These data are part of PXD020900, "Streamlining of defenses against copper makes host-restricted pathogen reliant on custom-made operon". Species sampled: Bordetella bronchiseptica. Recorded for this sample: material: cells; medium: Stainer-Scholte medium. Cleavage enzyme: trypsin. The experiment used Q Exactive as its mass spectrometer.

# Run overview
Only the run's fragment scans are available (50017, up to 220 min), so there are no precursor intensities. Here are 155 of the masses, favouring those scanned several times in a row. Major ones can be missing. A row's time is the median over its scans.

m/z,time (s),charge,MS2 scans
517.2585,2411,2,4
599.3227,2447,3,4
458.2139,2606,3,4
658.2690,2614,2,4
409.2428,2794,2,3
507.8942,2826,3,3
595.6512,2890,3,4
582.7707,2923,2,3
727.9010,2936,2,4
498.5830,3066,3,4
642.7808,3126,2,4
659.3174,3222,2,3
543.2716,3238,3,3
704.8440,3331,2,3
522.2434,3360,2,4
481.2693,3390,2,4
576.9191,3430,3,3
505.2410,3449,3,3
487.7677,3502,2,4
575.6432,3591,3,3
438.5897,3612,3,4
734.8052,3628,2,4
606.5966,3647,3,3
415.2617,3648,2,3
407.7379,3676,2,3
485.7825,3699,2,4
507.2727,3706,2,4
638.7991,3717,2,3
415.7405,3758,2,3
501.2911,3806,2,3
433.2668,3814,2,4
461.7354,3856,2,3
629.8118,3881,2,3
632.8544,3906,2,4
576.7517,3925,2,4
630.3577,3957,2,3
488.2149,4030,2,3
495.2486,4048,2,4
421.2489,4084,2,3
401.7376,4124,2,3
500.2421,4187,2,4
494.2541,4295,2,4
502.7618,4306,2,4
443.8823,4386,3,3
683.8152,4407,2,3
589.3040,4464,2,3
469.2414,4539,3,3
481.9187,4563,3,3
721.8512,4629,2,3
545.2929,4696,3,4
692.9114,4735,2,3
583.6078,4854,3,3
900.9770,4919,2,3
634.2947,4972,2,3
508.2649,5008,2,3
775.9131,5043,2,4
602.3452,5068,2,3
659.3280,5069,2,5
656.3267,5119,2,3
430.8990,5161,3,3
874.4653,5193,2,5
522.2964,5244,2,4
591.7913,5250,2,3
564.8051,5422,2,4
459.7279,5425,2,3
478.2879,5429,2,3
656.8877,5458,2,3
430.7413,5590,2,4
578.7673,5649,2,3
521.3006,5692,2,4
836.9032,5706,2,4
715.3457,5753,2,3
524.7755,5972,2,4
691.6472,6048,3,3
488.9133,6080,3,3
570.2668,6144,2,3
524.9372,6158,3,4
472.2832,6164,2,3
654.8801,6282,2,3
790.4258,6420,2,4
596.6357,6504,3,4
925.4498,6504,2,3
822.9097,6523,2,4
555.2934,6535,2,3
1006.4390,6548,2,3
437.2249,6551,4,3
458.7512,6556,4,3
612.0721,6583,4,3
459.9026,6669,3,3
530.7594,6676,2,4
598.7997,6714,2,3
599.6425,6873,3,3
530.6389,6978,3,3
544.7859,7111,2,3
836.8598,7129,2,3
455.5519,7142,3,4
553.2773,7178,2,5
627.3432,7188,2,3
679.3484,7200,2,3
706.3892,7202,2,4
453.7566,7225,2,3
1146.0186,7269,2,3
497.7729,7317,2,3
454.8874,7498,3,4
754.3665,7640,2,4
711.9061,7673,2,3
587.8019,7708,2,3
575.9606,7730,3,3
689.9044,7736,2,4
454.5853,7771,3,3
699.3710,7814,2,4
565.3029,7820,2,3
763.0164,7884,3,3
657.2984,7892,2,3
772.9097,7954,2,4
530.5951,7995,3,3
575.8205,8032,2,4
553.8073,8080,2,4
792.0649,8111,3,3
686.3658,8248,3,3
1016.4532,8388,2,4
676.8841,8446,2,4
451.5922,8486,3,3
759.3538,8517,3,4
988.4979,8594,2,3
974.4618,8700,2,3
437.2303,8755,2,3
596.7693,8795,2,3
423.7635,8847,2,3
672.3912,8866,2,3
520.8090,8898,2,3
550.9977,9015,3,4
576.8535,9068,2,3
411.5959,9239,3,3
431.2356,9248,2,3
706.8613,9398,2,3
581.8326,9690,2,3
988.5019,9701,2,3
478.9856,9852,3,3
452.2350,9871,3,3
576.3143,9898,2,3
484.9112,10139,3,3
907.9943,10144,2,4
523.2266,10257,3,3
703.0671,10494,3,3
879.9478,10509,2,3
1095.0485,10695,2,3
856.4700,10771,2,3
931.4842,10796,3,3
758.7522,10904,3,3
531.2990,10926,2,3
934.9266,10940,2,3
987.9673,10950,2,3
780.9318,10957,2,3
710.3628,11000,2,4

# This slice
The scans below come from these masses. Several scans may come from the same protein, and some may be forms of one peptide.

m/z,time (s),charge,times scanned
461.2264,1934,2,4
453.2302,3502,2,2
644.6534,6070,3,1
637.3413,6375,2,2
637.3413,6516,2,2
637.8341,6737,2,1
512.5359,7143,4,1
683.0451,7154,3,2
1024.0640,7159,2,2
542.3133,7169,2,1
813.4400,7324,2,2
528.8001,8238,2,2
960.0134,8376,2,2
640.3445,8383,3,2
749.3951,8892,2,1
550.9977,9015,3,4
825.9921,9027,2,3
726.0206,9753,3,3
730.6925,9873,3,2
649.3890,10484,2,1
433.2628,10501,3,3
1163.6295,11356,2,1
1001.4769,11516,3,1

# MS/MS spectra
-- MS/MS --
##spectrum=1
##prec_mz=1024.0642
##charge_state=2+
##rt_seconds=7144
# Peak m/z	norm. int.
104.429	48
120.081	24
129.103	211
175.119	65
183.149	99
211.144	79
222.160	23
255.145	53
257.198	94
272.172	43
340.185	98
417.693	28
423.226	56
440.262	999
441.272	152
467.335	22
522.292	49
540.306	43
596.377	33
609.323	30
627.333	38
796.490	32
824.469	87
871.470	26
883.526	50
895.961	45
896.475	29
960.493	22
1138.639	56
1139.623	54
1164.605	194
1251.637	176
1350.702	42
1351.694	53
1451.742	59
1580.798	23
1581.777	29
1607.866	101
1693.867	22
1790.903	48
Possible peptides:
1. KKPLETVSPQDLGVDPAPR [99%]
Peak identities: 175.119 -> y_1 | 183.149 -> internal PL-CO | 211.144 -> internal PL | 255.145 -> y_2-NH3 | 257.198 -> b_2 | 272.172 -> y_2 | 340.185 -> internal PLE | 440.262 -> y_4 | 467.335 -> b_4 | 540.306 -> internal PLETV | 596.377 -> b_5 | 627.333 -> internal PLETVS | 796.490 -> b_7 | 824.469 -> y_8 | 883.526 -> b_8 | 895.961 -> y_17 2+ | 1164.605 -> y_11 | 1251.637 -> y_12 | 1350.702 -> y_13 | 1451.742 -> y_14 | 1580.798 -> y_15 | 1607.866 -> b_15 | 1693.867 -> y_16

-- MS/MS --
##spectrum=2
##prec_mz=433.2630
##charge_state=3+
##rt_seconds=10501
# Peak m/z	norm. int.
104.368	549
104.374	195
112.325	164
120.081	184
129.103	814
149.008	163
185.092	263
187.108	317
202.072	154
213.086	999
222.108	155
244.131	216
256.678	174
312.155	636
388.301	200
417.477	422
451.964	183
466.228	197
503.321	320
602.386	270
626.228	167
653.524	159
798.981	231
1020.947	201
Possible peptides:
1. VPDVATLVDKLK [90%]
Peak identities: 129.103 -> y_1-H2O | 312.155 -> b_3 | 503.321 -> y_4 | 602.386 -> y_5

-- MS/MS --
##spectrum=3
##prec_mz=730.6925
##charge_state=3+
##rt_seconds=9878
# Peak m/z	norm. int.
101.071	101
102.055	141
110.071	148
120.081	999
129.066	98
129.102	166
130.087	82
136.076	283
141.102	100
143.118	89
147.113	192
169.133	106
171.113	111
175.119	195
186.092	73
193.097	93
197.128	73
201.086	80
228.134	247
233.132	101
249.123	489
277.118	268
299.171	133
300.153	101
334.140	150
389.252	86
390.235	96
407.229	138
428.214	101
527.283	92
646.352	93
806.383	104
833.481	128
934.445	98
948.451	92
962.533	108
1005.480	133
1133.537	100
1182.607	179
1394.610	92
Possible peptides: unassigned

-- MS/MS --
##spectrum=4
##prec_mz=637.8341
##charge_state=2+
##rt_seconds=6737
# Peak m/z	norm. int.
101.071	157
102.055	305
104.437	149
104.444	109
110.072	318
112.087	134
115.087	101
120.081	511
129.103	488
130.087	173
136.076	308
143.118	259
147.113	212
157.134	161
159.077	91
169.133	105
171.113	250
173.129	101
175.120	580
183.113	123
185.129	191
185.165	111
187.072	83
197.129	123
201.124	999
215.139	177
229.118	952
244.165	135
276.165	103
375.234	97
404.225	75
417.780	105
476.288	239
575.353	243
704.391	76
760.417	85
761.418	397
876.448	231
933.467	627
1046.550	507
Possible peptides:
1. VELGDGQ[+0.9840]VTVTR [99%]
Peak identities: 102.055 -> E immonium | 112.087 -> R-NH3 immonium | 143.118 -> internal LG-CO | 159.077 -> internal GQ[+0.9840]-CO | 171.113 -> internal LG | 175.120 -> y_1 | 187.072 -> internal GQ[+0.9840] | 201.124 -> a_2 | 229.118 -> b_2 | 276.165 -> y_2 | 375.234 -> y_3 | 476.288 -> y_4 | 575.353 -> y_5 | 704.391 -> y_6 | 761.418 -> y_7 | 876.448 -> y_8 | 933.467 -> y_9 | 1046.550 -> y_10

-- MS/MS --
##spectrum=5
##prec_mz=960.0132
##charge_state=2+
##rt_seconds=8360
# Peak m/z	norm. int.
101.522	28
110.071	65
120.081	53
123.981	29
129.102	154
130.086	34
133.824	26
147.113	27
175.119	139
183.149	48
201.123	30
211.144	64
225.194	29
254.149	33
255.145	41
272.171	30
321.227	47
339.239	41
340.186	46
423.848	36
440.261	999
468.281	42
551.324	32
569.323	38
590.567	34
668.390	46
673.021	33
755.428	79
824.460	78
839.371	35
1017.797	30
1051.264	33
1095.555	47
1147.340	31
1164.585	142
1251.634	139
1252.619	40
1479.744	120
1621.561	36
Against scan 1, the neutral mass is about 128.10 Da lighter. Recurring here: that scan's y_1, y_2, y_4, y_8 and y_12. Moved by the same mass: that scan's b_4 to 339.239 (b_3 here), b_5 to 468.281 (b_4 here), b_7 to 668.390 (b_6 here), b_8 to 755.428 (b_7 here).
Possible peptides:
1. KPLETVSPQDLGVDPAPR [99%]
Peak identities: 175.119 -> y_1 | 183.149 -> internal PL-CO | 201.123 -> internal TV | 211.144 -> internal PL | 255.145 -> y_2-NH3 | 272.171 -> y_2 | 321.227 -> b_3-H2O | 339.239 -> b_3 | 340.186 -> internal PLE | 440.261 -> y_4 | 468.281 -> b_4 | 551.324 -> b_5-H2O | 569.323 -> b_5 | 668.390 -> b_6 | 755.428 -> b_7 | 824.460 -> y_8 | 1095.555 -> b_10 | 1251.634 -> y_12

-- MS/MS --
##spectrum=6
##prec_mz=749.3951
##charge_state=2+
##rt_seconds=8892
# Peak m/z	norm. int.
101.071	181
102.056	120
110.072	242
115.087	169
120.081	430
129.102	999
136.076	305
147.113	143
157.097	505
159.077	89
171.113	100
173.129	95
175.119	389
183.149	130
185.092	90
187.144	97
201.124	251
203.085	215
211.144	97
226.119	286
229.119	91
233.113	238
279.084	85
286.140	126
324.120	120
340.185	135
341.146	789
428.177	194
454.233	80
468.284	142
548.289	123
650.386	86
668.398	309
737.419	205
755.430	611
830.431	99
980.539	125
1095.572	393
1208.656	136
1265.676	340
Against scan 5, the neutral mass is about 421.24 Da lighter. The peaks in common include scan 5's b_4, b_6, b_7 and b_10.
Possible peptides:
1. KPLETVSPQDLGVD [99%]
Peak identities: 101.071 -> Q immonium | 102.056 -> E immonium | 233.113 -> y_2 | 286.140 -> internal DLG | 340.185 -> internal PLE | 341.146 -> internal PQD | 428.177 -> internal SPQD | 454.233 -> internal PQDL | 468.284 -> b_4 | 548.289 -> b_10 2+ | 650.386 -> b_6-H2O | 668.398 -> b_6 | 737.419 -> b_7-H2O | 755.430 -> b_7 | 980.539 -> b_9 | 1095.572 -> b_10 | 1208.656 -> b_11 | 1265.676 -> b_12

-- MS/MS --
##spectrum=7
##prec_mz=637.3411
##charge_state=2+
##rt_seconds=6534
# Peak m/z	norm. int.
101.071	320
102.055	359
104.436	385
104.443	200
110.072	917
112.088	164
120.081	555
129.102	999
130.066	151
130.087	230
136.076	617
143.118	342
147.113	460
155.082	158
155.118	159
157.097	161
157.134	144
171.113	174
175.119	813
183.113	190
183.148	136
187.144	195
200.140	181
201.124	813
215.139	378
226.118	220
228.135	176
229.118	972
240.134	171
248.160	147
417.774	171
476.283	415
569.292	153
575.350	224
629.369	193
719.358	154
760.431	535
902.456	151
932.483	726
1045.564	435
Compared with scan 4, this peptide measures about 0.99 Da lighter. The peaks in common include that scan's b_2, y_1, y_4 and y_5. Moved by the same mass: scan 4's y_7 to 760.431, y_9 to 932.483, y_10 to 1045.564.
Possible peptides:
1. VELGDGQVTVTR [99%]
Peak identities: 101.071 -> Q immonium | 102.055 -> E immonium | 112.088 -> R-NH3 immonium | 175.119 -> y_1 | 201.124 -> a_2 | 229.118 -> b_2 | 476.283 -> y_4 | 575.350 -> y_5 | 760.431 -> y_7 | 932.483 -> y_9 | 1045.564 -> y_10

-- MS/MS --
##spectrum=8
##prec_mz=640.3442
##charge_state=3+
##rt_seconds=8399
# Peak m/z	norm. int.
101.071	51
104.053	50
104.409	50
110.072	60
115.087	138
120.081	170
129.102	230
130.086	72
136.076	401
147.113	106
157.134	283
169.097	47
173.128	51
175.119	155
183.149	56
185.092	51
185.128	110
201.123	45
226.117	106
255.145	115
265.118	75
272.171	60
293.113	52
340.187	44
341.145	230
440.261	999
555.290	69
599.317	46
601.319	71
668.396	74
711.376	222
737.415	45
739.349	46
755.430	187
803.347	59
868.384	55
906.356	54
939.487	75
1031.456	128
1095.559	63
The same neutral mass as scan 5, in a different charge state. Shared peaks include scan 5's b_6, b_7, b_10, y_1, y_2 and y_4.
Possible peptides:
1. KPLETVSPQDLGVDPAPR [99%]
Peak identities: 101.071 -> Q immonium | 169.097 -> internal PA | 173.128 -> internal TV-CO | 175.119 -> y_1 | 185.092 -> internal SP | 201.123 -> internal TV | 226.117 -> internal PQ | 255.145 -> y_2-NH3 | 272.171 -> y_2 | 340.187 -> internal PLE | 341.145 -> internal PQD | 440.261 -> y_4 | 555.290 -> y_5 | 668.396 -> b_6 | 711.376 -> y_7 | 737.415 -> b_7-H2O | 755.430 -> b_7 | 939.487 -> y_9 | 1095.559 -> b_10

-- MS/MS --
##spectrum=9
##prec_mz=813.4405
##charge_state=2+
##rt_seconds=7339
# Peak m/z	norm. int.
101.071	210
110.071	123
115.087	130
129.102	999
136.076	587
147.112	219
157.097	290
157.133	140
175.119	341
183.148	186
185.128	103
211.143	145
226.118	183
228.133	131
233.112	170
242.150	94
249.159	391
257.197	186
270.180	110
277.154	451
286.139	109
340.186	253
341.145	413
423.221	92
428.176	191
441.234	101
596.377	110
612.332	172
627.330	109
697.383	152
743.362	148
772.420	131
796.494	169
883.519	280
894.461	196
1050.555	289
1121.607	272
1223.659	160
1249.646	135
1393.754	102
Relative to scan 6, this peptide measures about 128.09 Da heavier. Recurring here: scan 6's y_2. Moved by the same mass, divided by the ion's charge: that scan's b_4 to 596.377 (b_5 here), b_6 to 796.494 (b_7 here), b_7 to 883.519 (b_8 here), b_10 to 1223.659 (b_11 here), b_10 2+ to 612.332 (b_11 2+ here).
Possible peptides:
1. KKPLETVSPQDLGVD [90%]
Peak identities: 101.071 -> Q immonium | 233.112 -> y_2 | 257.197 -> b_2 | 596.377 -> b_5 | 612.332 -> b_11 2+ | 697.383 -> b_13 2+ | 743.362 -> y_7 | 796.494 -> b_7 | 883.519 -> b_8 | 1223.659 -> b_11 | 1393.754 -> b_13

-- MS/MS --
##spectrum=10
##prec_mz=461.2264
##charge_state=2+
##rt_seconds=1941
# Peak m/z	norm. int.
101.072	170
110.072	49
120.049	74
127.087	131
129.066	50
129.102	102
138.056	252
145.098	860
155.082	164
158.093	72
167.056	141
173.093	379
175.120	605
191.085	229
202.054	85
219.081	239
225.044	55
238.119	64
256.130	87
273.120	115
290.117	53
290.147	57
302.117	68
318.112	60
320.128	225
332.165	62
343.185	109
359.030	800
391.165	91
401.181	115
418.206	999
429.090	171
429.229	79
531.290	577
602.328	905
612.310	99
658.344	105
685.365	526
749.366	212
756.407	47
Possible peptides:
1. TAM[+15.9949]AIGADR [99%]
Peak identities: 101.072 -> internal GA-CO | 129.066 -> internal GA | 145.098 -> a_2 | 155.082 -> b_2-H2O | 158.093 -> y_1-NH3 | 173.093 -> b_2 | 175.120 -> y_1 | 191.085 -> internal AM[+15.9949]-CO | 219.081 -> internal AM[+15.9949] | 256.130 -> b_3-CH4SO | 273.120 -> y_2-NH3 | 290.117 -> internal AM[+15.9949]A | 290.147 -> y_2 | 302.117 -> b_3-H2O | 320.128 -> b_3 | 332.165 -> internal M[+15.9949]AI | 391.165 -> b_4 | 401.181 -> y_4-NH3 | 418.206 -> y_4 | 429.229 -> precursor-CH4SO 2+ | 531.290 -> y_5 | 602.328 -> y_6 | 685.365 -> y_7-CH4SO | 749.366 -> y_7 | 756.407 -> y_8-CH4SO

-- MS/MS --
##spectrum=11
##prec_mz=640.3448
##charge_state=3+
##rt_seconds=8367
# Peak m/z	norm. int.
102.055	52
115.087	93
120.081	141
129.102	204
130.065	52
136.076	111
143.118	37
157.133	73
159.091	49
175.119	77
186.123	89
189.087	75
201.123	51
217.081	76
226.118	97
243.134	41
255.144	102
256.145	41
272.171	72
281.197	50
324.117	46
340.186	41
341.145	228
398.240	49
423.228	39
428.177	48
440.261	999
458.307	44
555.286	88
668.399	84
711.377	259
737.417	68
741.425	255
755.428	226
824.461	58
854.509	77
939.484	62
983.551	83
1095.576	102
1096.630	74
Same neutral mass as scan 5, in a different charge state and at about the same time. Recurring here: that scan's b_6, b_7, b_10, y_1, y_2, y_4 and y_8.
Possible peptides:
1. KPLETVSPQDLGVDPAPR [99%]
Peak identities: 102.055 -> E immonium | 175.119 -> y_1 | 201.123 -> internal TV | 226.118 -> internal PQ | 243.134 -> internal LE | 255.144 -> y_2-NH3 | 272.171 -> y_2 | 340.186 -> internal PLE | 341.145 -> internal PQD | 428.177 -> internal SPQD | 440.261 -> y_4 | 555.286 -> y_5 | 668.399 -> b_6 | 711.377 -> y_7 | 737.417 -> b_7-H2O | 755.428 -> b_7 | 824.461 -> y_8 | 939.484 -> y_9 | 1095.576 -> b_10

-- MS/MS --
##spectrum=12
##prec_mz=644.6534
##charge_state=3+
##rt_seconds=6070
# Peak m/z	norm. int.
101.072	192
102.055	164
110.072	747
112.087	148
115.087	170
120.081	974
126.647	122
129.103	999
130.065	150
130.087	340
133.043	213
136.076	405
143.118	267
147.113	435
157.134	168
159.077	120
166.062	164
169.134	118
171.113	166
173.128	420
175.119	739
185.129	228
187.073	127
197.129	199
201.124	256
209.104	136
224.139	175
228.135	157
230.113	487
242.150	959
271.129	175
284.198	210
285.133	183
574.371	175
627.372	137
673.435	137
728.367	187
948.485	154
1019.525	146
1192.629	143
Possible peptides: none found

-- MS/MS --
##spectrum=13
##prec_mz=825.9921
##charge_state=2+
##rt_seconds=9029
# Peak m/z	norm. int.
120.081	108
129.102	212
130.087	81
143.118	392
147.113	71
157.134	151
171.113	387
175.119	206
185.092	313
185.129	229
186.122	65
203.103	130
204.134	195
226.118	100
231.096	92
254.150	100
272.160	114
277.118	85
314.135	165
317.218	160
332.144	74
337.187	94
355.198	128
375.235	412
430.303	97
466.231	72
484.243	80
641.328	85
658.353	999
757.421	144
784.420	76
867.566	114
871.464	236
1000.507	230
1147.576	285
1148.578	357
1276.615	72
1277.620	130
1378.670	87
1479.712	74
Possible peptides:
1. ALVDKEQPQLVILGK [90%]
Peak identities: 129.102 -> y_1-H2O | 130.087 -> y_1-NH3 | 147.113 -> y_1 | 157.134 -> a_2 | 185.129 -> b_2 | 186.122 -> y_2-H2O | 204.134 -> y_2 | 317.218 -> y_3 | 430.303 -> y_4 | 784.420 -> b_7 | 867.566 -> y_8
Another precursor seems to contribute: AVTTEFENVPADSLR (2+), giving 171.113 -> b_2 | 175.119 -> y_1 | 272.160 -> b_3 | 375.235 -> y_3 | 658.353 -> y_6 | 757.421 -> y_7 | 871.464 -> y_8 | 1000.507 -> y_9 | 1147.576 -> y_10 | 1276.615 -> y_11

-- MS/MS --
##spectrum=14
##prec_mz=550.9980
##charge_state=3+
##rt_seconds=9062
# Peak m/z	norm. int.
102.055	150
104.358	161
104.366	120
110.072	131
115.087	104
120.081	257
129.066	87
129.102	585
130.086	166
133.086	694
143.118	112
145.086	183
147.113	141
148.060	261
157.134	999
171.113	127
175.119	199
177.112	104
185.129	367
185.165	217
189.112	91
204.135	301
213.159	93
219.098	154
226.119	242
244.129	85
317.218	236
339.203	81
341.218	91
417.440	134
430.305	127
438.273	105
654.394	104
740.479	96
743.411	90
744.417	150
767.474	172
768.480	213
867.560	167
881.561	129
Same neutral mass as scan 13, at another charge. Shared peaks include that scan's b_2, y_1, y_2, y_3, y_4 and y_8.
Possible peptides:
1. ALVDKEQPQLVILGK [90%]
Peak identities: 102.055 -> E immonium | 129.102 -> y_1-H2O | 130.086 -> y_1-NH3 | 147.113 -> y_1 | 157.134 -> a_2 | 185.129 -> b_2 | 204.135 -> y_2 | 317.218 -> y_3 | 339.203 -> internal PQL | 341.218 -> internal QLV | 430.305 -> y_4 | 438.273 -> internal PQLV | 744.417 -> b_14-NH3 2+ | 867.560 -> y_8

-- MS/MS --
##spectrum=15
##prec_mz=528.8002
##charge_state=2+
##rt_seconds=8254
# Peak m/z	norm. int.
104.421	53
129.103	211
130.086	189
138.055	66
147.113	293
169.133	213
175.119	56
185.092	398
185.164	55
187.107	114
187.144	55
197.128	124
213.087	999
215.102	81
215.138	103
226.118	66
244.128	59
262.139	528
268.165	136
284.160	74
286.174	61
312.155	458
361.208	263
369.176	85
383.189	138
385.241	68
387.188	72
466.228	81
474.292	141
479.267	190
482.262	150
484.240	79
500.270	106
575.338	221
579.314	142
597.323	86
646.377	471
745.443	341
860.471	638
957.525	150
Compared with scan 2, the neutral mass is about 241.18 Da lighter. The peaks in common include scan 2's b_3. Shifted by that mass: that scan's y_4 to 262.139 (y_2 here), y_5 to 361.208 (y_3 here).
Possible peptides:
1. VPDVATLVDK [99%]
Peak identities: 129.103 -> y_1-H2O | 130.086 -> y_1-NH3 | 147.113 -> y_1 | 169.133 -> a_2 | 185.092 -> internal PD-CO | 187.107 -> internal DV-CO | 187.144 -> internal TL-CO | 197.128 -> b_2 | 213.087 -> internal PD | 215.102 -> internal DV | 215.138 -> internal TL | 244.128 -> y_2-H2O | 262.139 -> y_2 | 268.165 -> internal ATL-H2O | 284.160 -> a_3 | 286.174 -> internal ATL | 312.155 -> b_3 | 361.208 -> y_3 | 387.188 -> internal DVAT | 474.292 -> y_4 | 479.267 -> y_9 2+ | 482.262 -> b_5 | 484.240 -> internal PDVAT | 575.338 -> y_5 | 597.323 -> internal PDVATL | 646.377 -> y_6 | 745.443 -> y_7 | 860.471 -> y_8 | 957.525 -> y_9

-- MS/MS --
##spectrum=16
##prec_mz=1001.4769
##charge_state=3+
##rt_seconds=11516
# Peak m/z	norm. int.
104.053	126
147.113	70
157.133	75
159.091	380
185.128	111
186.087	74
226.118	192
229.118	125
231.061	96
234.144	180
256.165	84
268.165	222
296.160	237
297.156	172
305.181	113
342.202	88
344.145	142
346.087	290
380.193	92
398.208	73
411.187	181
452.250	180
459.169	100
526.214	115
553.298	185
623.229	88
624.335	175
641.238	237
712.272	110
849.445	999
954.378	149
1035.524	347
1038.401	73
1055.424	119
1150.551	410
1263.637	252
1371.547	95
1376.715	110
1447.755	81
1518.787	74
Possible peptides:
1. [-17.0265]-QAIDDDANQTGQMLAALLDWPQATFASK [99%]
Peak identities: 104.053 -> M immonium | 147.113 -> y_1 | 157.133 -> internal AI-CO | 159.091 -> W immonium | 185.128 -> internal AI | 186.087 -> internal AN | 226.118 -> internal PQ | 229.118 -> internal ID | 231.061 -> internal DD | 234.144 -> y_2 | 256.165 -> internal LAA | 268.165 -> a_3 | 296.160 -> b_3 | 297.156 -> internal PQA | 305.181 -> y_3 | 342.202 -> internal LLD | 344.145 -> internal IDD | 346.087 -> internal DDD | 411.187 -> b_4 | 452.250 -> y_4 | 459.169 -> internal IDDD | 526.214 -> b_5 | 553.298 -> y_5 | 623.229 -> b_6-H2O | 624.335 -> y_6 | 641.238 -> b_6 | 712.272 -> b_7 | 849.445 -> y_8 | 954.378 -> b_9 | 1035.524 -> y_9 | 1038.401 -> b_10-NH3 | 1055.424 -> b_10 | 1150.551 -> y_10 | 1263.637 -> y_11 | 1371.547 -> b_13 | 1376.715 -> y_12 | 1447.755 -> y_13 | 1518.787 -> y_14

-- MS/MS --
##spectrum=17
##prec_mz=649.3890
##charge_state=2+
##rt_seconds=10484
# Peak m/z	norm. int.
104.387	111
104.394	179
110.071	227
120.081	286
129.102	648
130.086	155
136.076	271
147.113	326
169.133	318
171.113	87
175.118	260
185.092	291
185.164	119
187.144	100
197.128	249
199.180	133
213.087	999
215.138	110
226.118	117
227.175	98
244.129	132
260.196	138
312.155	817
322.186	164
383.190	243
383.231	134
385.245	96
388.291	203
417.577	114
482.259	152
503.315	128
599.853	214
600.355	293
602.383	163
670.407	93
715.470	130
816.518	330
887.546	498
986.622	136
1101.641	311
Same neutral mass as scan 2, in a different charge state and at about the same time. Shared peaks include scan 2's b_3, y_4 and y_5.
Possible peptides:
1. VPDVATLVDKLK [99%]
Peak identities: 129.102 -> y_1-H2O | 130.086 -> y_1-NH3 | 147.113 -> y_1 | 169.133 -> a_2 | 171.113 -> internal VA | 185.092 -> internal PD-CO | 187.144 -> internal TL-CO | 197.128 -> b_2 | 213.087 -> internal PD | 215.138 -> internal TL | 244.129 -> internal DK | 260.196 -> y_2 | 312.155 -> b_3 | 383.190 -> internal PDVA | 385.245 -> internal VATL | 388.291 -> y_3 | 482.259 -> b_5 | 503.315 -> y_4 | 599.853 -> y_11 2+ | 600.355 -> y_11 2+ isotope | 602.383 -> y_5 | 715.470 -> y_6 | 816.518 -> y_7 | 887.546 -> y_8 | 986.622 -> y_9 | 1101.641 -> y_10

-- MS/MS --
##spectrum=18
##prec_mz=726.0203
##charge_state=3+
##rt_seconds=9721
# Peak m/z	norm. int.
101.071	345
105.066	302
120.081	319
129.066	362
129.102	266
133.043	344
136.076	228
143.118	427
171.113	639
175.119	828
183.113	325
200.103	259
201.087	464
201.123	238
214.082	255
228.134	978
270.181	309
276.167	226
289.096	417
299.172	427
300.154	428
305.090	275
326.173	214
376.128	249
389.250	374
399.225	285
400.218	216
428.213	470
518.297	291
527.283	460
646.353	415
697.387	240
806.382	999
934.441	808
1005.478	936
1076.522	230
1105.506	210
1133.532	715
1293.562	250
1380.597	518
Possible peptides:
1. GAVAEVVAVSC[+57.0215]GAAQC[+57.0215]QETLR [99%]
Peak identities: 101.071 -> a_2 | 129.066 -> b_2 | 133.043 -> C(cam) immonium | 143.118 -> internal AV-CO | 171.113 -> internal AV | 175.119 -> y_1 | 200.103 -> internal AQ | 201.087 -> internal AE | 228.134 -> b_3 | 270.181 -> internal VVA | 289.096 -> internal QC[+57.0215] | 299.172 -> b_4 | 300.154 -> internal VAE | 305.090 -> internal SC[+57.0215]G | 376.128 -> internal SC[+57.0215]GA | 389.250 -> y_3 | 399.225 -> internal VAEV | 400.218 -> a_5 | 428.213 -> b_5 | 518.297 -> y_4 | 527.283 -> b_6 | 646.353 -> y_5 | 697.387 -> b_8 | 806.382 -> y_6 | 934.441 -> y_7 | 1005.478 -> y_8 | 1076.522 -> y_9 | 1133.532 -> y_10 | 1293.562 -> y_11 | 1380.597 -> y_12

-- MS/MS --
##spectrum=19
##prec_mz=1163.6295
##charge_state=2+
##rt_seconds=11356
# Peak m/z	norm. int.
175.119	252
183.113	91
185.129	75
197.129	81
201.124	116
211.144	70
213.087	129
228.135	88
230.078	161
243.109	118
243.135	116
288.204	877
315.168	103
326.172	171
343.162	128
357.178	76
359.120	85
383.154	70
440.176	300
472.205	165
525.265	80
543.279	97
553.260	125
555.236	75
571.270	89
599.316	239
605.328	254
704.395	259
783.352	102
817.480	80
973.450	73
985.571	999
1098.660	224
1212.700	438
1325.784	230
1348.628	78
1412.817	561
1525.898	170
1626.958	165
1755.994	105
Possible peptides:
1. EVDGGLETLSLNLPAIVTTDLR [99%]
Peak identities: 175.119 -> y_1 | 185.129 -> internal AI | 201.124 -> a_2 | 211.144 -> internal LP | 228.135 -> internal LN | 230.078 -> internal DGG | 243.135 -> internal LE | 288.204 -> y_2 | 315.168 -> internal SLN | 343.162 -> internal DGGL | 357.178 -> internal GGLE | 383.154 -> b_4-H2O | 440.176 -> b_5-H2O | 543.279 -> a_6 | 553.260 -> b_6-H2O | 571.270 -> b_6 | 605.328 -> y_5 | 704.395 -> y_6 | 783.352 -> b_8-H2O | 817.480 -> y_7 | 985.571 -> y_9 | 1098.660 -> y_10 | 1212.700 -> y_11 | 1325.784 -> y_12 | 1412.817 -> y_13 | 1525.898 -> y_14 | 1626.958 -> y_15 | 1755.994 -> y_16

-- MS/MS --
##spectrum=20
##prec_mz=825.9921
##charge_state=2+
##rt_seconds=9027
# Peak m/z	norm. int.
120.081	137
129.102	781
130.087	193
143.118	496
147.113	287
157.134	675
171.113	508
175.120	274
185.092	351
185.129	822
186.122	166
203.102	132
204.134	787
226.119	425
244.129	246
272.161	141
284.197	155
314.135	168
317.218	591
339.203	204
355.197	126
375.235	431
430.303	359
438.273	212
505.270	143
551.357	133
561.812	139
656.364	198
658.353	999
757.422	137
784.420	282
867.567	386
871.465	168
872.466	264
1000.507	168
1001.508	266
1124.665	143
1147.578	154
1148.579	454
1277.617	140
Same precursor as scan 13 and at about the same time. Shared peaks include scan 13's b_2, b_7, y_1, y_2, y_3, y_4 and y_8.
Possible peptides:
1. ALVDKEQPQLVILGK [99%]
Peak identities: 129.102 -> y_1-H2O | 130.087 -> y_1-NH3 | 147.113 -> y_1 | 157.134 -> a_2 | 185.129 -> b_2 | 186.122 -> y_2-H2O | 204.134 -> y_2 | 226.119 -> internal QP | 244.129 -> internal DK | 284.197 -> b_3 | 317.218 -> y_3 | 339.203 -> internal PQL | 430.303 -> y_4 | 438.273 -> internal PQLV | 505.270 -> b_9 2+ | 551.357 -> internal PQLVI | 561.812 -> b_10 2+ | 656.364 -> b_6 | 784.420 -> b_7 | 867.567 -> y_8 | 1124.665 -> y_10
Another precursor seems to contribute: AVTTEFENVPADSLR (2+), giving 171.113 -> b_2 | 175.120 -> y_1 | 272.161 -> b_3 | 375.235 -> y_3 | 658.353 -> y_6 | 757.422 -> y_7 | 871.465 -> y_8 | 1000.507 -> y_9 | 1147.578 -> y_10

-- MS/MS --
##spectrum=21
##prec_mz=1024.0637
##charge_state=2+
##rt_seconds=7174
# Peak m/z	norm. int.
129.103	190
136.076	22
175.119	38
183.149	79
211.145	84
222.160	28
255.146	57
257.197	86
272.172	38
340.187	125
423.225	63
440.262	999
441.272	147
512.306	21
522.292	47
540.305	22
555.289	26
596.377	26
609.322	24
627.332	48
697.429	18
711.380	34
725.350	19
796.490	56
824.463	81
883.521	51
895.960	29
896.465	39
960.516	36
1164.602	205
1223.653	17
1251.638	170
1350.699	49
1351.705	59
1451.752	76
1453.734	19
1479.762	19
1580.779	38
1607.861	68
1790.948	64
The same precursor as scan 1. The peaks in common include that scan's y_4, y_8, y_11, y_12, y_13, y_14, y_15 and y_17 2+.
Possible peptides:
1. KKPLETVSPQDLGVDPAPR [99%]
Peak identities: 175.119 -> y_1 | 183.149 -> internal PL-CO | 211.145 -> internal PL | 255.146 -> y_2-NH3 | 257.197 -> b_2 | 272.172 -> y_2 | 340.187 -> internal PLE | 440.262 -> y_4 | 540.305 -> internal PLETV | 555.289 -> y_5 | 596.377 -> b_5 | 627.332 -> internal PLETVS | 697.429 -> b_6 | 711.380 -> y_7 | 796.490 -> b_7 | 824.463 -> y_8 | 883.521 -> b_8 | 895.960 -> y_17 2+ | 896.465 -> y_17 2+ isotope | 1164.602 -> y_11 | 1223.653 -> b_11 | 1251.638 -> y_12 | 1350.699 -> y_13 | 1351.705 -> y_13 isotope | 1451.752 -> y_14 | 1580.779 -> y_15 | 1607.861 -> b_15 | 1790.948 -> y_17

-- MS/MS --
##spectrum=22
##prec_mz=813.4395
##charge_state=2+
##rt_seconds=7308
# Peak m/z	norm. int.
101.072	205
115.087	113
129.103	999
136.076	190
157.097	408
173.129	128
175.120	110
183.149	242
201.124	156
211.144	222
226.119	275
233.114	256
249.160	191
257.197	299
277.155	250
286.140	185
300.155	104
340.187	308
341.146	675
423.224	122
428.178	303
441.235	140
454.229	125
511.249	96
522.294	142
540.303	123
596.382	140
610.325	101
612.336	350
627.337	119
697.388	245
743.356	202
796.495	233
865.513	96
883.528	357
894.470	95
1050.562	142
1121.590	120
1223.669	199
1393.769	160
Same precursor as scan 9. Recurring here: that scan's b_7, b_8, b_11, b_11 2+, b_13, b_13 2+, y_2 and y_7.
Possible peptides:
1. KKPLETVSPQDLGVD [90%]
Peak identities: 101.072 -> Q immonium | 233.114 -> y_2 | 257.197 -> b_2 | 286.140 -> internal DLG | 340.187 -> internal PLE | 341.146 -> internal PQD | 428.178 -> internal SPQD | 441.235 -> internal PLET | 454.229 -> internal PQDL | 511.249 -> internal PQDLG | 540.303 -> internal PLETV | 596.382 -> b_5 | 612.336 -> b_11 2+ | 627.337 -> internal PLETVS | 697.388 -> b_13 2+ | 743.356 -> y_7 | 796.495 -> b_7 | 865.513 -> b_8-H2O | 883.528 -> b_8 | 1223.669 -> b_11 | 1393.769 -> b_13

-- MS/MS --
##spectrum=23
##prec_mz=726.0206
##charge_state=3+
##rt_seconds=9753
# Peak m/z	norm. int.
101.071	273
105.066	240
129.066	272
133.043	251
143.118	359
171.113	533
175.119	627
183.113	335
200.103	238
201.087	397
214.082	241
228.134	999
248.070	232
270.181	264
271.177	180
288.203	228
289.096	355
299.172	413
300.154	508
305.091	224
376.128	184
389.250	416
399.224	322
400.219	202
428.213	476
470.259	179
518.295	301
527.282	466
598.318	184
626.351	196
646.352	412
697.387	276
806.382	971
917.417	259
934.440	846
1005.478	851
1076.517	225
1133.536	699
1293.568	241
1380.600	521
The same precursor as scan 18. Recurring here: scan 18's y_5, y_6, y_7, y_8, y_9, y_10, y_11 and y_12.
Possible peptides:
1. GAVAEVVAVSC[+57.0215]GAAQC[+57.0215]QETLR [99%]
Peak identities: 101.071 -> a_2 | 129.066 -> b_2 | 133.043 -> C(cam) immonium | 143.118 -> internal AV-CO | 171.113 -> internal AV | 175.119 -> y_1 | 200.103 -> internal AQ | 201.087 -> internal AE | 228.134 -> b_3 | 248.070 -> internal SC[+57.0215] | 270.181 -> internal VVA | 271.177 -> y_2-NH3 | 288.203 -> y_2 | 289.096 -> internal QC[+57.0215] | 299.172 -> b_4 | 300.154 -> internal VAE | 305.091 -> internal SC[+57.0215]G | 376.128 -> internal SC[+57.0215]GA | 389.250 -> y_3 | 399.224 -> internal VAEV | 400.219 -> a_5 | 428.213 -> b_5 | 518.295 -> y_4 | 527.282 -> b_6 | 626.351 -> b_7 | 646.352 -> y_5 | 697.387 -> b_8 | 806.382 -> y_6 | 917.417 -> y_7-NH3 | 934.440 -> y_7 | 1005.478 -> y_8 | 1076.517 -> y_9 | 1133.536 -> y_10 | 1293.568 -> y_11 | 1380.600 -> y_12

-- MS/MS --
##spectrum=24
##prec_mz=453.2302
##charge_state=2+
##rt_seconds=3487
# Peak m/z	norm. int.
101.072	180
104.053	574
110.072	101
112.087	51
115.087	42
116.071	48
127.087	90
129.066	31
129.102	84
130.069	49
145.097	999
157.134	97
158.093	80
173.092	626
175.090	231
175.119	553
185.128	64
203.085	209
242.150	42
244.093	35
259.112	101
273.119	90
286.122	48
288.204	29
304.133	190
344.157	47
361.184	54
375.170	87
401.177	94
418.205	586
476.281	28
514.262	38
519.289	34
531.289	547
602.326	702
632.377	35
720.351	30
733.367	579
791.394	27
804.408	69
Compared with scan 10, this peptide measures about 15.99 Da lighter. Shared peaks include scan 10's b_2, y_1, y_4, y_5 and y_6. Shifted by that mass: scan 10's b_3 to 304.133, b_4 to 375.170, y_7 to 733.367.
Possible peptides:
1. TAMAIGADR [99%]
Peak identities: 101.072 -> internal GA-CO | 104.053 -> M immonium | 112.087 -> R-NH3 immonium | 129.066 -> internal GA | 145.097 -> a_2 | 157.134 -> internal AI-CO | 158.093 -> y_1-NH3 | 173.092 -> b_2 | 175.090 -> internal AM-CO | 175.119 -> y_1 | 185.128 -> internal AI | 203.085 -> internal AM | 242.150 -> internal AIG | 244.093 -> internal GAD | 273.119 -> y_2-NH3 | 286.122 -> b_3-H2O | 304.133 -> b_3 | 344.157 -> y_3-NH3 | 361.184 -> y_3 | 375.170 -> b_4 | 401.177 -> y_4-NH3 | 418.205 -> y_4 | 514.262 -> y_5-NH3 | 531.289 -> y_5 | 602.326 -> y_6 | 733.367 -> y_7 | 804.408 -> y_8

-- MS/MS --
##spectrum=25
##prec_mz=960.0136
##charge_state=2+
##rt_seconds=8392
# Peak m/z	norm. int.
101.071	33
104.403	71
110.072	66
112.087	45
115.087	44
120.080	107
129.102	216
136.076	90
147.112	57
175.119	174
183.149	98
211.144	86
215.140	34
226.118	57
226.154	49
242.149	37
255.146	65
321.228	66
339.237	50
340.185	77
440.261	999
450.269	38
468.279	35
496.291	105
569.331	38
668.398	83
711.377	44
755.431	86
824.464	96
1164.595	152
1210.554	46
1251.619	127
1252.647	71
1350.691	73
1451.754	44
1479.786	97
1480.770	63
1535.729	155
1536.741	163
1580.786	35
The same neutral mass as scan 11, in a different charge state and at about the same time. Shared peaks include scan 11's b_6, b_7, y_1, y_4, y_7 and y_8.
Possible peptides:
1. KPLETVSPQDLGVDPAPR [99%]
Peak identities: 101.071 -> Q immonium | 112.087 -> R-NH3 immonium | 175.119 -> y_1 | 183.149 -> internal PL-CO | 211.144 -> internal PL | 226.118 -> internal PQ | 226.154 -> b_2 | 255.146 -> y_2-NH3 | 321.228 -> b_3-H2O | 339.237 -> b_3 | 340.185 -> internal PLE | 440.261 -> y_4 | 450.269 -> b_4-H2O | 468.279 -> b_4 | 569.331 -> b_5 | 668.398 -> b_6 | 711.377 -> y_7 | 755.431 -> b_7 | 824.464 -> y_8 | 1164.595 -> y_11 | 1251.619 -> y_12 | 1350.691 -> y_13 | 1451.754 -> y_14 | 1479.786 -> b_14 | 1580.786 -> y_15

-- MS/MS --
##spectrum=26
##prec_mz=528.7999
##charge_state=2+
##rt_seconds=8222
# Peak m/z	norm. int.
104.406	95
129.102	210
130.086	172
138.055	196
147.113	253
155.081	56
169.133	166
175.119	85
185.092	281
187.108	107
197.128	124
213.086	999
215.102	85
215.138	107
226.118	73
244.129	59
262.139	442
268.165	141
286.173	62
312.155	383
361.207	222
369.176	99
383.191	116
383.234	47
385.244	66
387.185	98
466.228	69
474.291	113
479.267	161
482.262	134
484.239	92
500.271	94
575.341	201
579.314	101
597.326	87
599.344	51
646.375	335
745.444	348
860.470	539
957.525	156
The same precursor as scan 15. The peaks in common include scan 15's y_3, y_4, y_5, y_6, y_7, y_8, y_9 and y_9 2+.
Possible peptides:
1. VPDVATLVDK [99%]
Peak identities: 129.102 -> y_1-H2O | 130.086 -> y_1-NH3 | 147.113 -> y_1 | 169.133 -> a_2 | 185.092 -> internal PD-CO | 187.108 -> internal DV-CO | 197.128 -> b_2 | 213.086 -> internal PD | 215.102 -> internal DV | 215.138 -> internal TL | 244.129 -> y_2-H2O | 262.139 -> y_2 | 268.165 -> internal ATL-H2O | 286.173 -> internal ATL | 312.155 -> b_3 | 361.207 -> y_3 | 383.191 -> internal PDVA | 385.244 -> internal VATL | 387.185 -> internal DVAT | 474.291 -> y_4 | 479.267 -> y_9 2+ | 482.262 -> b_5 | 484.239 -> internal PDVAT | 575.341 -> y_5 | 597.326 -> internal PDVATL | 646.375 -> y_6 | 745.444 -> y_7 | 860.470 -> y_8 | 957.525 -> y_9

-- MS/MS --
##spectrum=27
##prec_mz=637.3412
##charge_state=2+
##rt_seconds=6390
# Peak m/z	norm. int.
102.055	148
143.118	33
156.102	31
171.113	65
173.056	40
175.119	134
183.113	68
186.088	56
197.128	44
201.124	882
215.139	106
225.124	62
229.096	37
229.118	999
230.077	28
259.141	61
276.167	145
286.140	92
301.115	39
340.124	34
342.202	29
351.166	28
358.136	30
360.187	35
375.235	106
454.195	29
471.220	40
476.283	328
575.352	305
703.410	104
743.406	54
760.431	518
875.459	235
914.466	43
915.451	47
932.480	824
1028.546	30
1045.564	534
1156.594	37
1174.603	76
The same precursor as scan 7, but 2 min earlier. Recurring here: that scan's b_2, y_1, y_4, y_5, y_7, y_9 and y_10.
Possible peptides:
1. VELGDGQVTVTR [99%]
Peak identities: 102.055 -> E immonium | 143.118 -> internal LG-CO | 171.113 -> internal LG | 173.056 -> internal GD | 175.119 -> y_1 | 186.088 -> internal GQ | 201.124 -> a_2 | 229.118 -> b_2 | 230.077 -> internal GDG | 259.141 -> y_2-NH3 | 276.167 -> y_2 | 286.140 -> internal LGD | 301.115 -> internal DGQ | 342.202 -> b_3 | 358.136 -> internal GDGQ | 375.235 -> y_3 | 476.283 -> y_4 | 575.352 -> y_5 | 703.410 -> y_6 | 743.406 -> y_7-NH3 | 760.431 -> y_7 | 875.459 -> y_8 | 914.466 -> y_9-H2O | 915.451 -> y_9-NH3 | 932.480 -> y_9 | 1028.546 -> y_10-NH3 | 1045.564 -> y_10 | 1156.594 -> y_11-H2O | 1174.603 -> y_11

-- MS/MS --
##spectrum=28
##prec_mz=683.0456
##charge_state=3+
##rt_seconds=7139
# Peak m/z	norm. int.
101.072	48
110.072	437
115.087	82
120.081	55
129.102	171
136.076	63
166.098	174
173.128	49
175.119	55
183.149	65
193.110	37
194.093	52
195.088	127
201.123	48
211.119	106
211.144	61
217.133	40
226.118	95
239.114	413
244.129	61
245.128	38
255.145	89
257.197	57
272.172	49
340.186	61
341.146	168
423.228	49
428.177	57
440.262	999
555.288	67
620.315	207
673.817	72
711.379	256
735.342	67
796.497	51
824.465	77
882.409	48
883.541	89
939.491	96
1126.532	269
The same neutral mass as scan 1, at another charge and at about the same time. Recurring here: scan 1's b_2, b_7, y_1, y_2, y_4 and y_8.
Possible peptides:
1. KKPLETVSPQDLGVDPAPR [99%]
Peak identities: 101.072 -> Q immonium | 129.102 -> b_2 2+ | 173.128 -> internal TV-CO | 175.119 -> y_1 | 183.149 -> internal PL-CO | 201.123 -> internal TV | 211.144 -> internal PL | 226.118 -> internal PQ | 255.145 -> y_2-NH3 | 257.197 -> b_2 | 272.172 -> y_2 | 340.186 -> internal PLE | 341.146 -> internal PQD | 428.177 -> internal SPQD | 440.262 -> y_4 | 555.288 -> y_5 | 711.379 -> y_7 | 796.497 -> b_7 | 824.465 -> y_8 | 939.491 -> y_9

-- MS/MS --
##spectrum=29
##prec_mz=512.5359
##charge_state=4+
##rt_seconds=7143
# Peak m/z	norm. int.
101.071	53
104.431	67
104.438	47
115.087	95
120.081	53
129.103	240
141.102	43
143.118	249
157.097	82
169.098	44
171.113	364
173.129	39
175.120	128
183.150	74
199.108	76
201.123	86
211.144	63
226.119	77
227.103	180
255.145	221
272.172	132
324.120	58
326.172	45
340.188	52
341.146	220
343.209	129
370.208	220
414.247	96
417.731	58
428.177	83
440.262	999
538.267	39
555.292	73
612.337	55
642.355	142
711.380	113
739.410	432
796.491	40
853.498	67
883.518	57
The same neutral mass as scan 28, in a different charge state and at about the same time. Shared peaks include scan 28's b_2 2+, b_7, y_1, y_2, y_4, y_5 and y_7.
Possible peptides:
1. KKPLETVSPQDLGVDPAPR [99%]
Peak identities: 101.071 -> Q immonium | 129.103 -> b_2 2+ | 141.102 -> internal PA-CO | 143.118 -> internal LG-CO | 157.097 -> internal GV | 169.098 -> internal PA | 171.113 -> internal LG | 173.129 -> internal TV-CO | 175.120 -> y_1 | 183.150 -> internal PL-CO | 201.123 -> internal TV | 211.144 -> internal PL | 226.119 -> internal PQ | 255.145 -> y_2-NH3 | 272.172 -> y_2 | 340.188 -> internal PLE | 341.146 -> internal PQD | 343.209 -> y_3 | 428.177 -> internal SPQD | 440.262 -> y_4 | 538.267 -> y_5-NH3 | 555.292 -> y_5 | 612.337 -> b_11 2+ | 711.380 -> y_7 | 796.491 -> b_7

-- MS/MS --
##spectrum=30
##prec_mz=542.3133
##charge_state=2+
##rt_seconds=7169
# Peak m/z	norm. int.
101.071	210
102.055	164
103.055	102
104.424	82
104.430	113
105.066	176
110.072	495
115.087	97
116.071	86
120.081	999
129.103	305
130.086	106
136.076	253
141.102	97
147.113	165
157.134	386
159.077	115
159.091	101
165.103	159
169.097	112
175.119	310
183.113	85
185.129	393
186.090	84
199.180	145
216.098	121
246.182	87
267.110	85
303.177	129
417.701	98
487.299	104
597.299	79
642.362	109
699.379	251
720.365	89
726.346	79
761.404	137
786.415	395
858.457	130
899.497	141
Possible peptides:
1. LALSGPLEQR [99%]
Peak identities: 101.071 -> Q immonium | 102.055 -> E immonium | 157.134 -> a_2 | 175.119 -> y_1 | 185.129 -> b_2 | 303.177 -> y_2 | 642.362 -> y_5 | 699.379 -> y_6 | 786.415 -> y_7 | 899.497 -> y_8

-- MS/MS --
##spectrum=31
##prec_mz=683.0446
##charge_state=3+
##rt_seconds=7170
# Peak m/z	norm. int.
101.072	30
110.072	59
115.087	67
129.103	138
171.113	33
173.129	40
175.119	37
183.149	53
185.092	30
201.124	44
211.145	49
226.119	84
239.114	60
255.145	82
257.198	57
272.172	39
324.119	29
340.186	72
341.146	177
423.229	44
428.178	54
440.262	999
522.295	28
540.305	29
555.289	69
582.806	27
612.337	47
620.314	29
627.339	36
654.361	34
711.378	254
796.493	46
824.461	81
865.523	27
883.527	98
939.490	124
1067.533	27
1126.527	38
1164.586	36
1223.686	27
Same neutral mass as scan 21, at another charge and at about the same time. Shared peaks include scan 21's b_7, b_8, y_1, y_2, y_4, y_5, y_7 and y_8.
Possible peptides:
1. KKPLETVSPQDLGVDPAPR [99%]
Peak identities: 101.072 -> Q immonium | 129.103 -> b_2 2+ | 171.113 -> internal LG | 173.129 -> internal TV-CO | 175.119 -> y_1 | 183.149 -> internal PL-CO | 185.092 -> internal SP | 201.124 -> internal TV | 211.145 -> internal PL | 226.119 -> internal PQ | 255.145 -> y_2-NH3 | 257.198 -> b_2 | 272.172 -> y_2 | 340.186 -> internal PLE | 341.146 -> internal PQD | 428.178 -> internal SPQD | 440.262 -> y_4 | 540.305 -> internal PLETV | 555.289 -> y_5 | 582.806 -> y_11 2+ | 612.337 -> b_11 2+ | 627.339 -> internal PLETVS | 654.361 -> y_6 | 711.378 -> y_7 | 796.493 -> b_7 | 824.461 -> y_8 | 865.523 -> b_8-H2O | 883.527 -> b_8 | 939.490 -> y_9

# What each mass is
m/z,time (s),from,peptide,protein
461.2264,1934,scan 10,TAM[+15.9949]AIGADR,Electron transfer flavoprotein subunit beta (A0ABR4RK87)
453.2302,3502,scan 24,TAMAIGADR,Electron transfer flavoprotein subunit beta (A0ABR4RK87)
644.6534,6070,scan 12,unknown,-
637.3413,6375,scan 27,VELGDGQVTVTR,Electron transfer flavoprotein subunit beta (A0ABR4RK87)
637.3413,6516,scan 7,VELGDGQVTVTR,Electron transfer flavoprotein subunit beta (A0ABR4RK87)
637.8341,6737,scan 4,VELGDGQ[+0.9840]VTVTR,Electron transfer flavoprotein subunit beta (A0ABR4RK87)
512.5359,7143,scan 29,KKPLETVSPQDLGVDPAPR,Electron transfer flavoprotein subunit beta (A0ABR4RK87)
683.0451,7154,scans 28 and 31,KKPLETVSPQDLGVDPAPR,Electron transfer flavoprotein subunit beta (A0ABR4RK87)
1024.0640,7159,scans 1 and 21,KKPLETVSPQDLGVDPAPR,Electron transfer flavoprotein subunit beta (A0ABR4RK87)
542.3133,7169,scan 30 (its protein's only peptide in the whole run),LALSGPLEQR,3-hydroxybutyryl-CoA dehydrogenase (A0ABR4RL12) (rests on one peptide)
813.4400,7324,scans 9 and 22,KKPLETVSPQDLGVD,Electron transfer flavoprotein subunit beta (A0ABR4RK87)
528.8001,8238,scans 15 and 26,VPDVATLVDK,Electron transfer flavoprotein subunit beta (A0ABR4RK87)
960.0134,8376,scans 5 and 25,KPLETVSPQDLGVDPAPR,Electron transfer flavoprotein subunit beta (A0ABR4RK87)
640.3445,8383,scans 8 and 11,KPLETVSPQDLGVDPAPR,Electron transfer flavoprotein subunit beta (A0ABR4RK87)
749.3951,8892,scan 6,KPLETVSPQDLGVD,Electron transfer flavoprotein subunit beta (A0ABR4RK87)
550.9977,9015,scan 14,ALVDKEQPQLVILGK,Electron transfer flavoprotein subunit beta (A0ABR4RK87)
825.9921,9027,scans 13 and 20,ALVDKEQPQLVILGK,Electron transfer flavoprotein subunit beta (A0ABR4RK87)
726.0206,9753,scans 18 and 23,GAVAEVVAVSC[+57.0215]GAAQC[+57.0215]QETLR,Electron transfer flavoprotein subunit beta (A0ABR4RK87)
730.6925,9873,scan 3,unknown,-
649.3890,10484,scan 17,VPDVATLVDKLK,Electron transfer flavoprotein subunit beta (A0ABR4RK87)
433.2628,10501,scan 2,VPDVATLVDKLK,Electron transfer flavoprotein subunit beta (A0ABR4RK87)
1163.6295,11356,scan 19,EVDGGLETLSLNLPAIVTTDLR,Electron transfer flavoprotein subunit beta (A0ABR4RK87)
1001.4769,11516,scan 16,[-17.0265]-QAIDDDANQTGQMLAALLDWPQATFASK,Electron transfer flavoprotein subunit beta (A0ABR4RK87)

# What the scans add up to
- Scans 1, 2, 4, 5, 6, 7, 8, 9, 10, 11, 13, 14, 15, 16, 17, 18, 19, 20, 21, 22, 23, 24, 25, 26, 27, 28, 29 and 31: 12 peptides of Electron transfer flavoprotein subunit beta (etfB_5, A0ABR4RK87). These scans cover residues 53-82, 103-179, 196-214 and 232-243 of its 249 residues.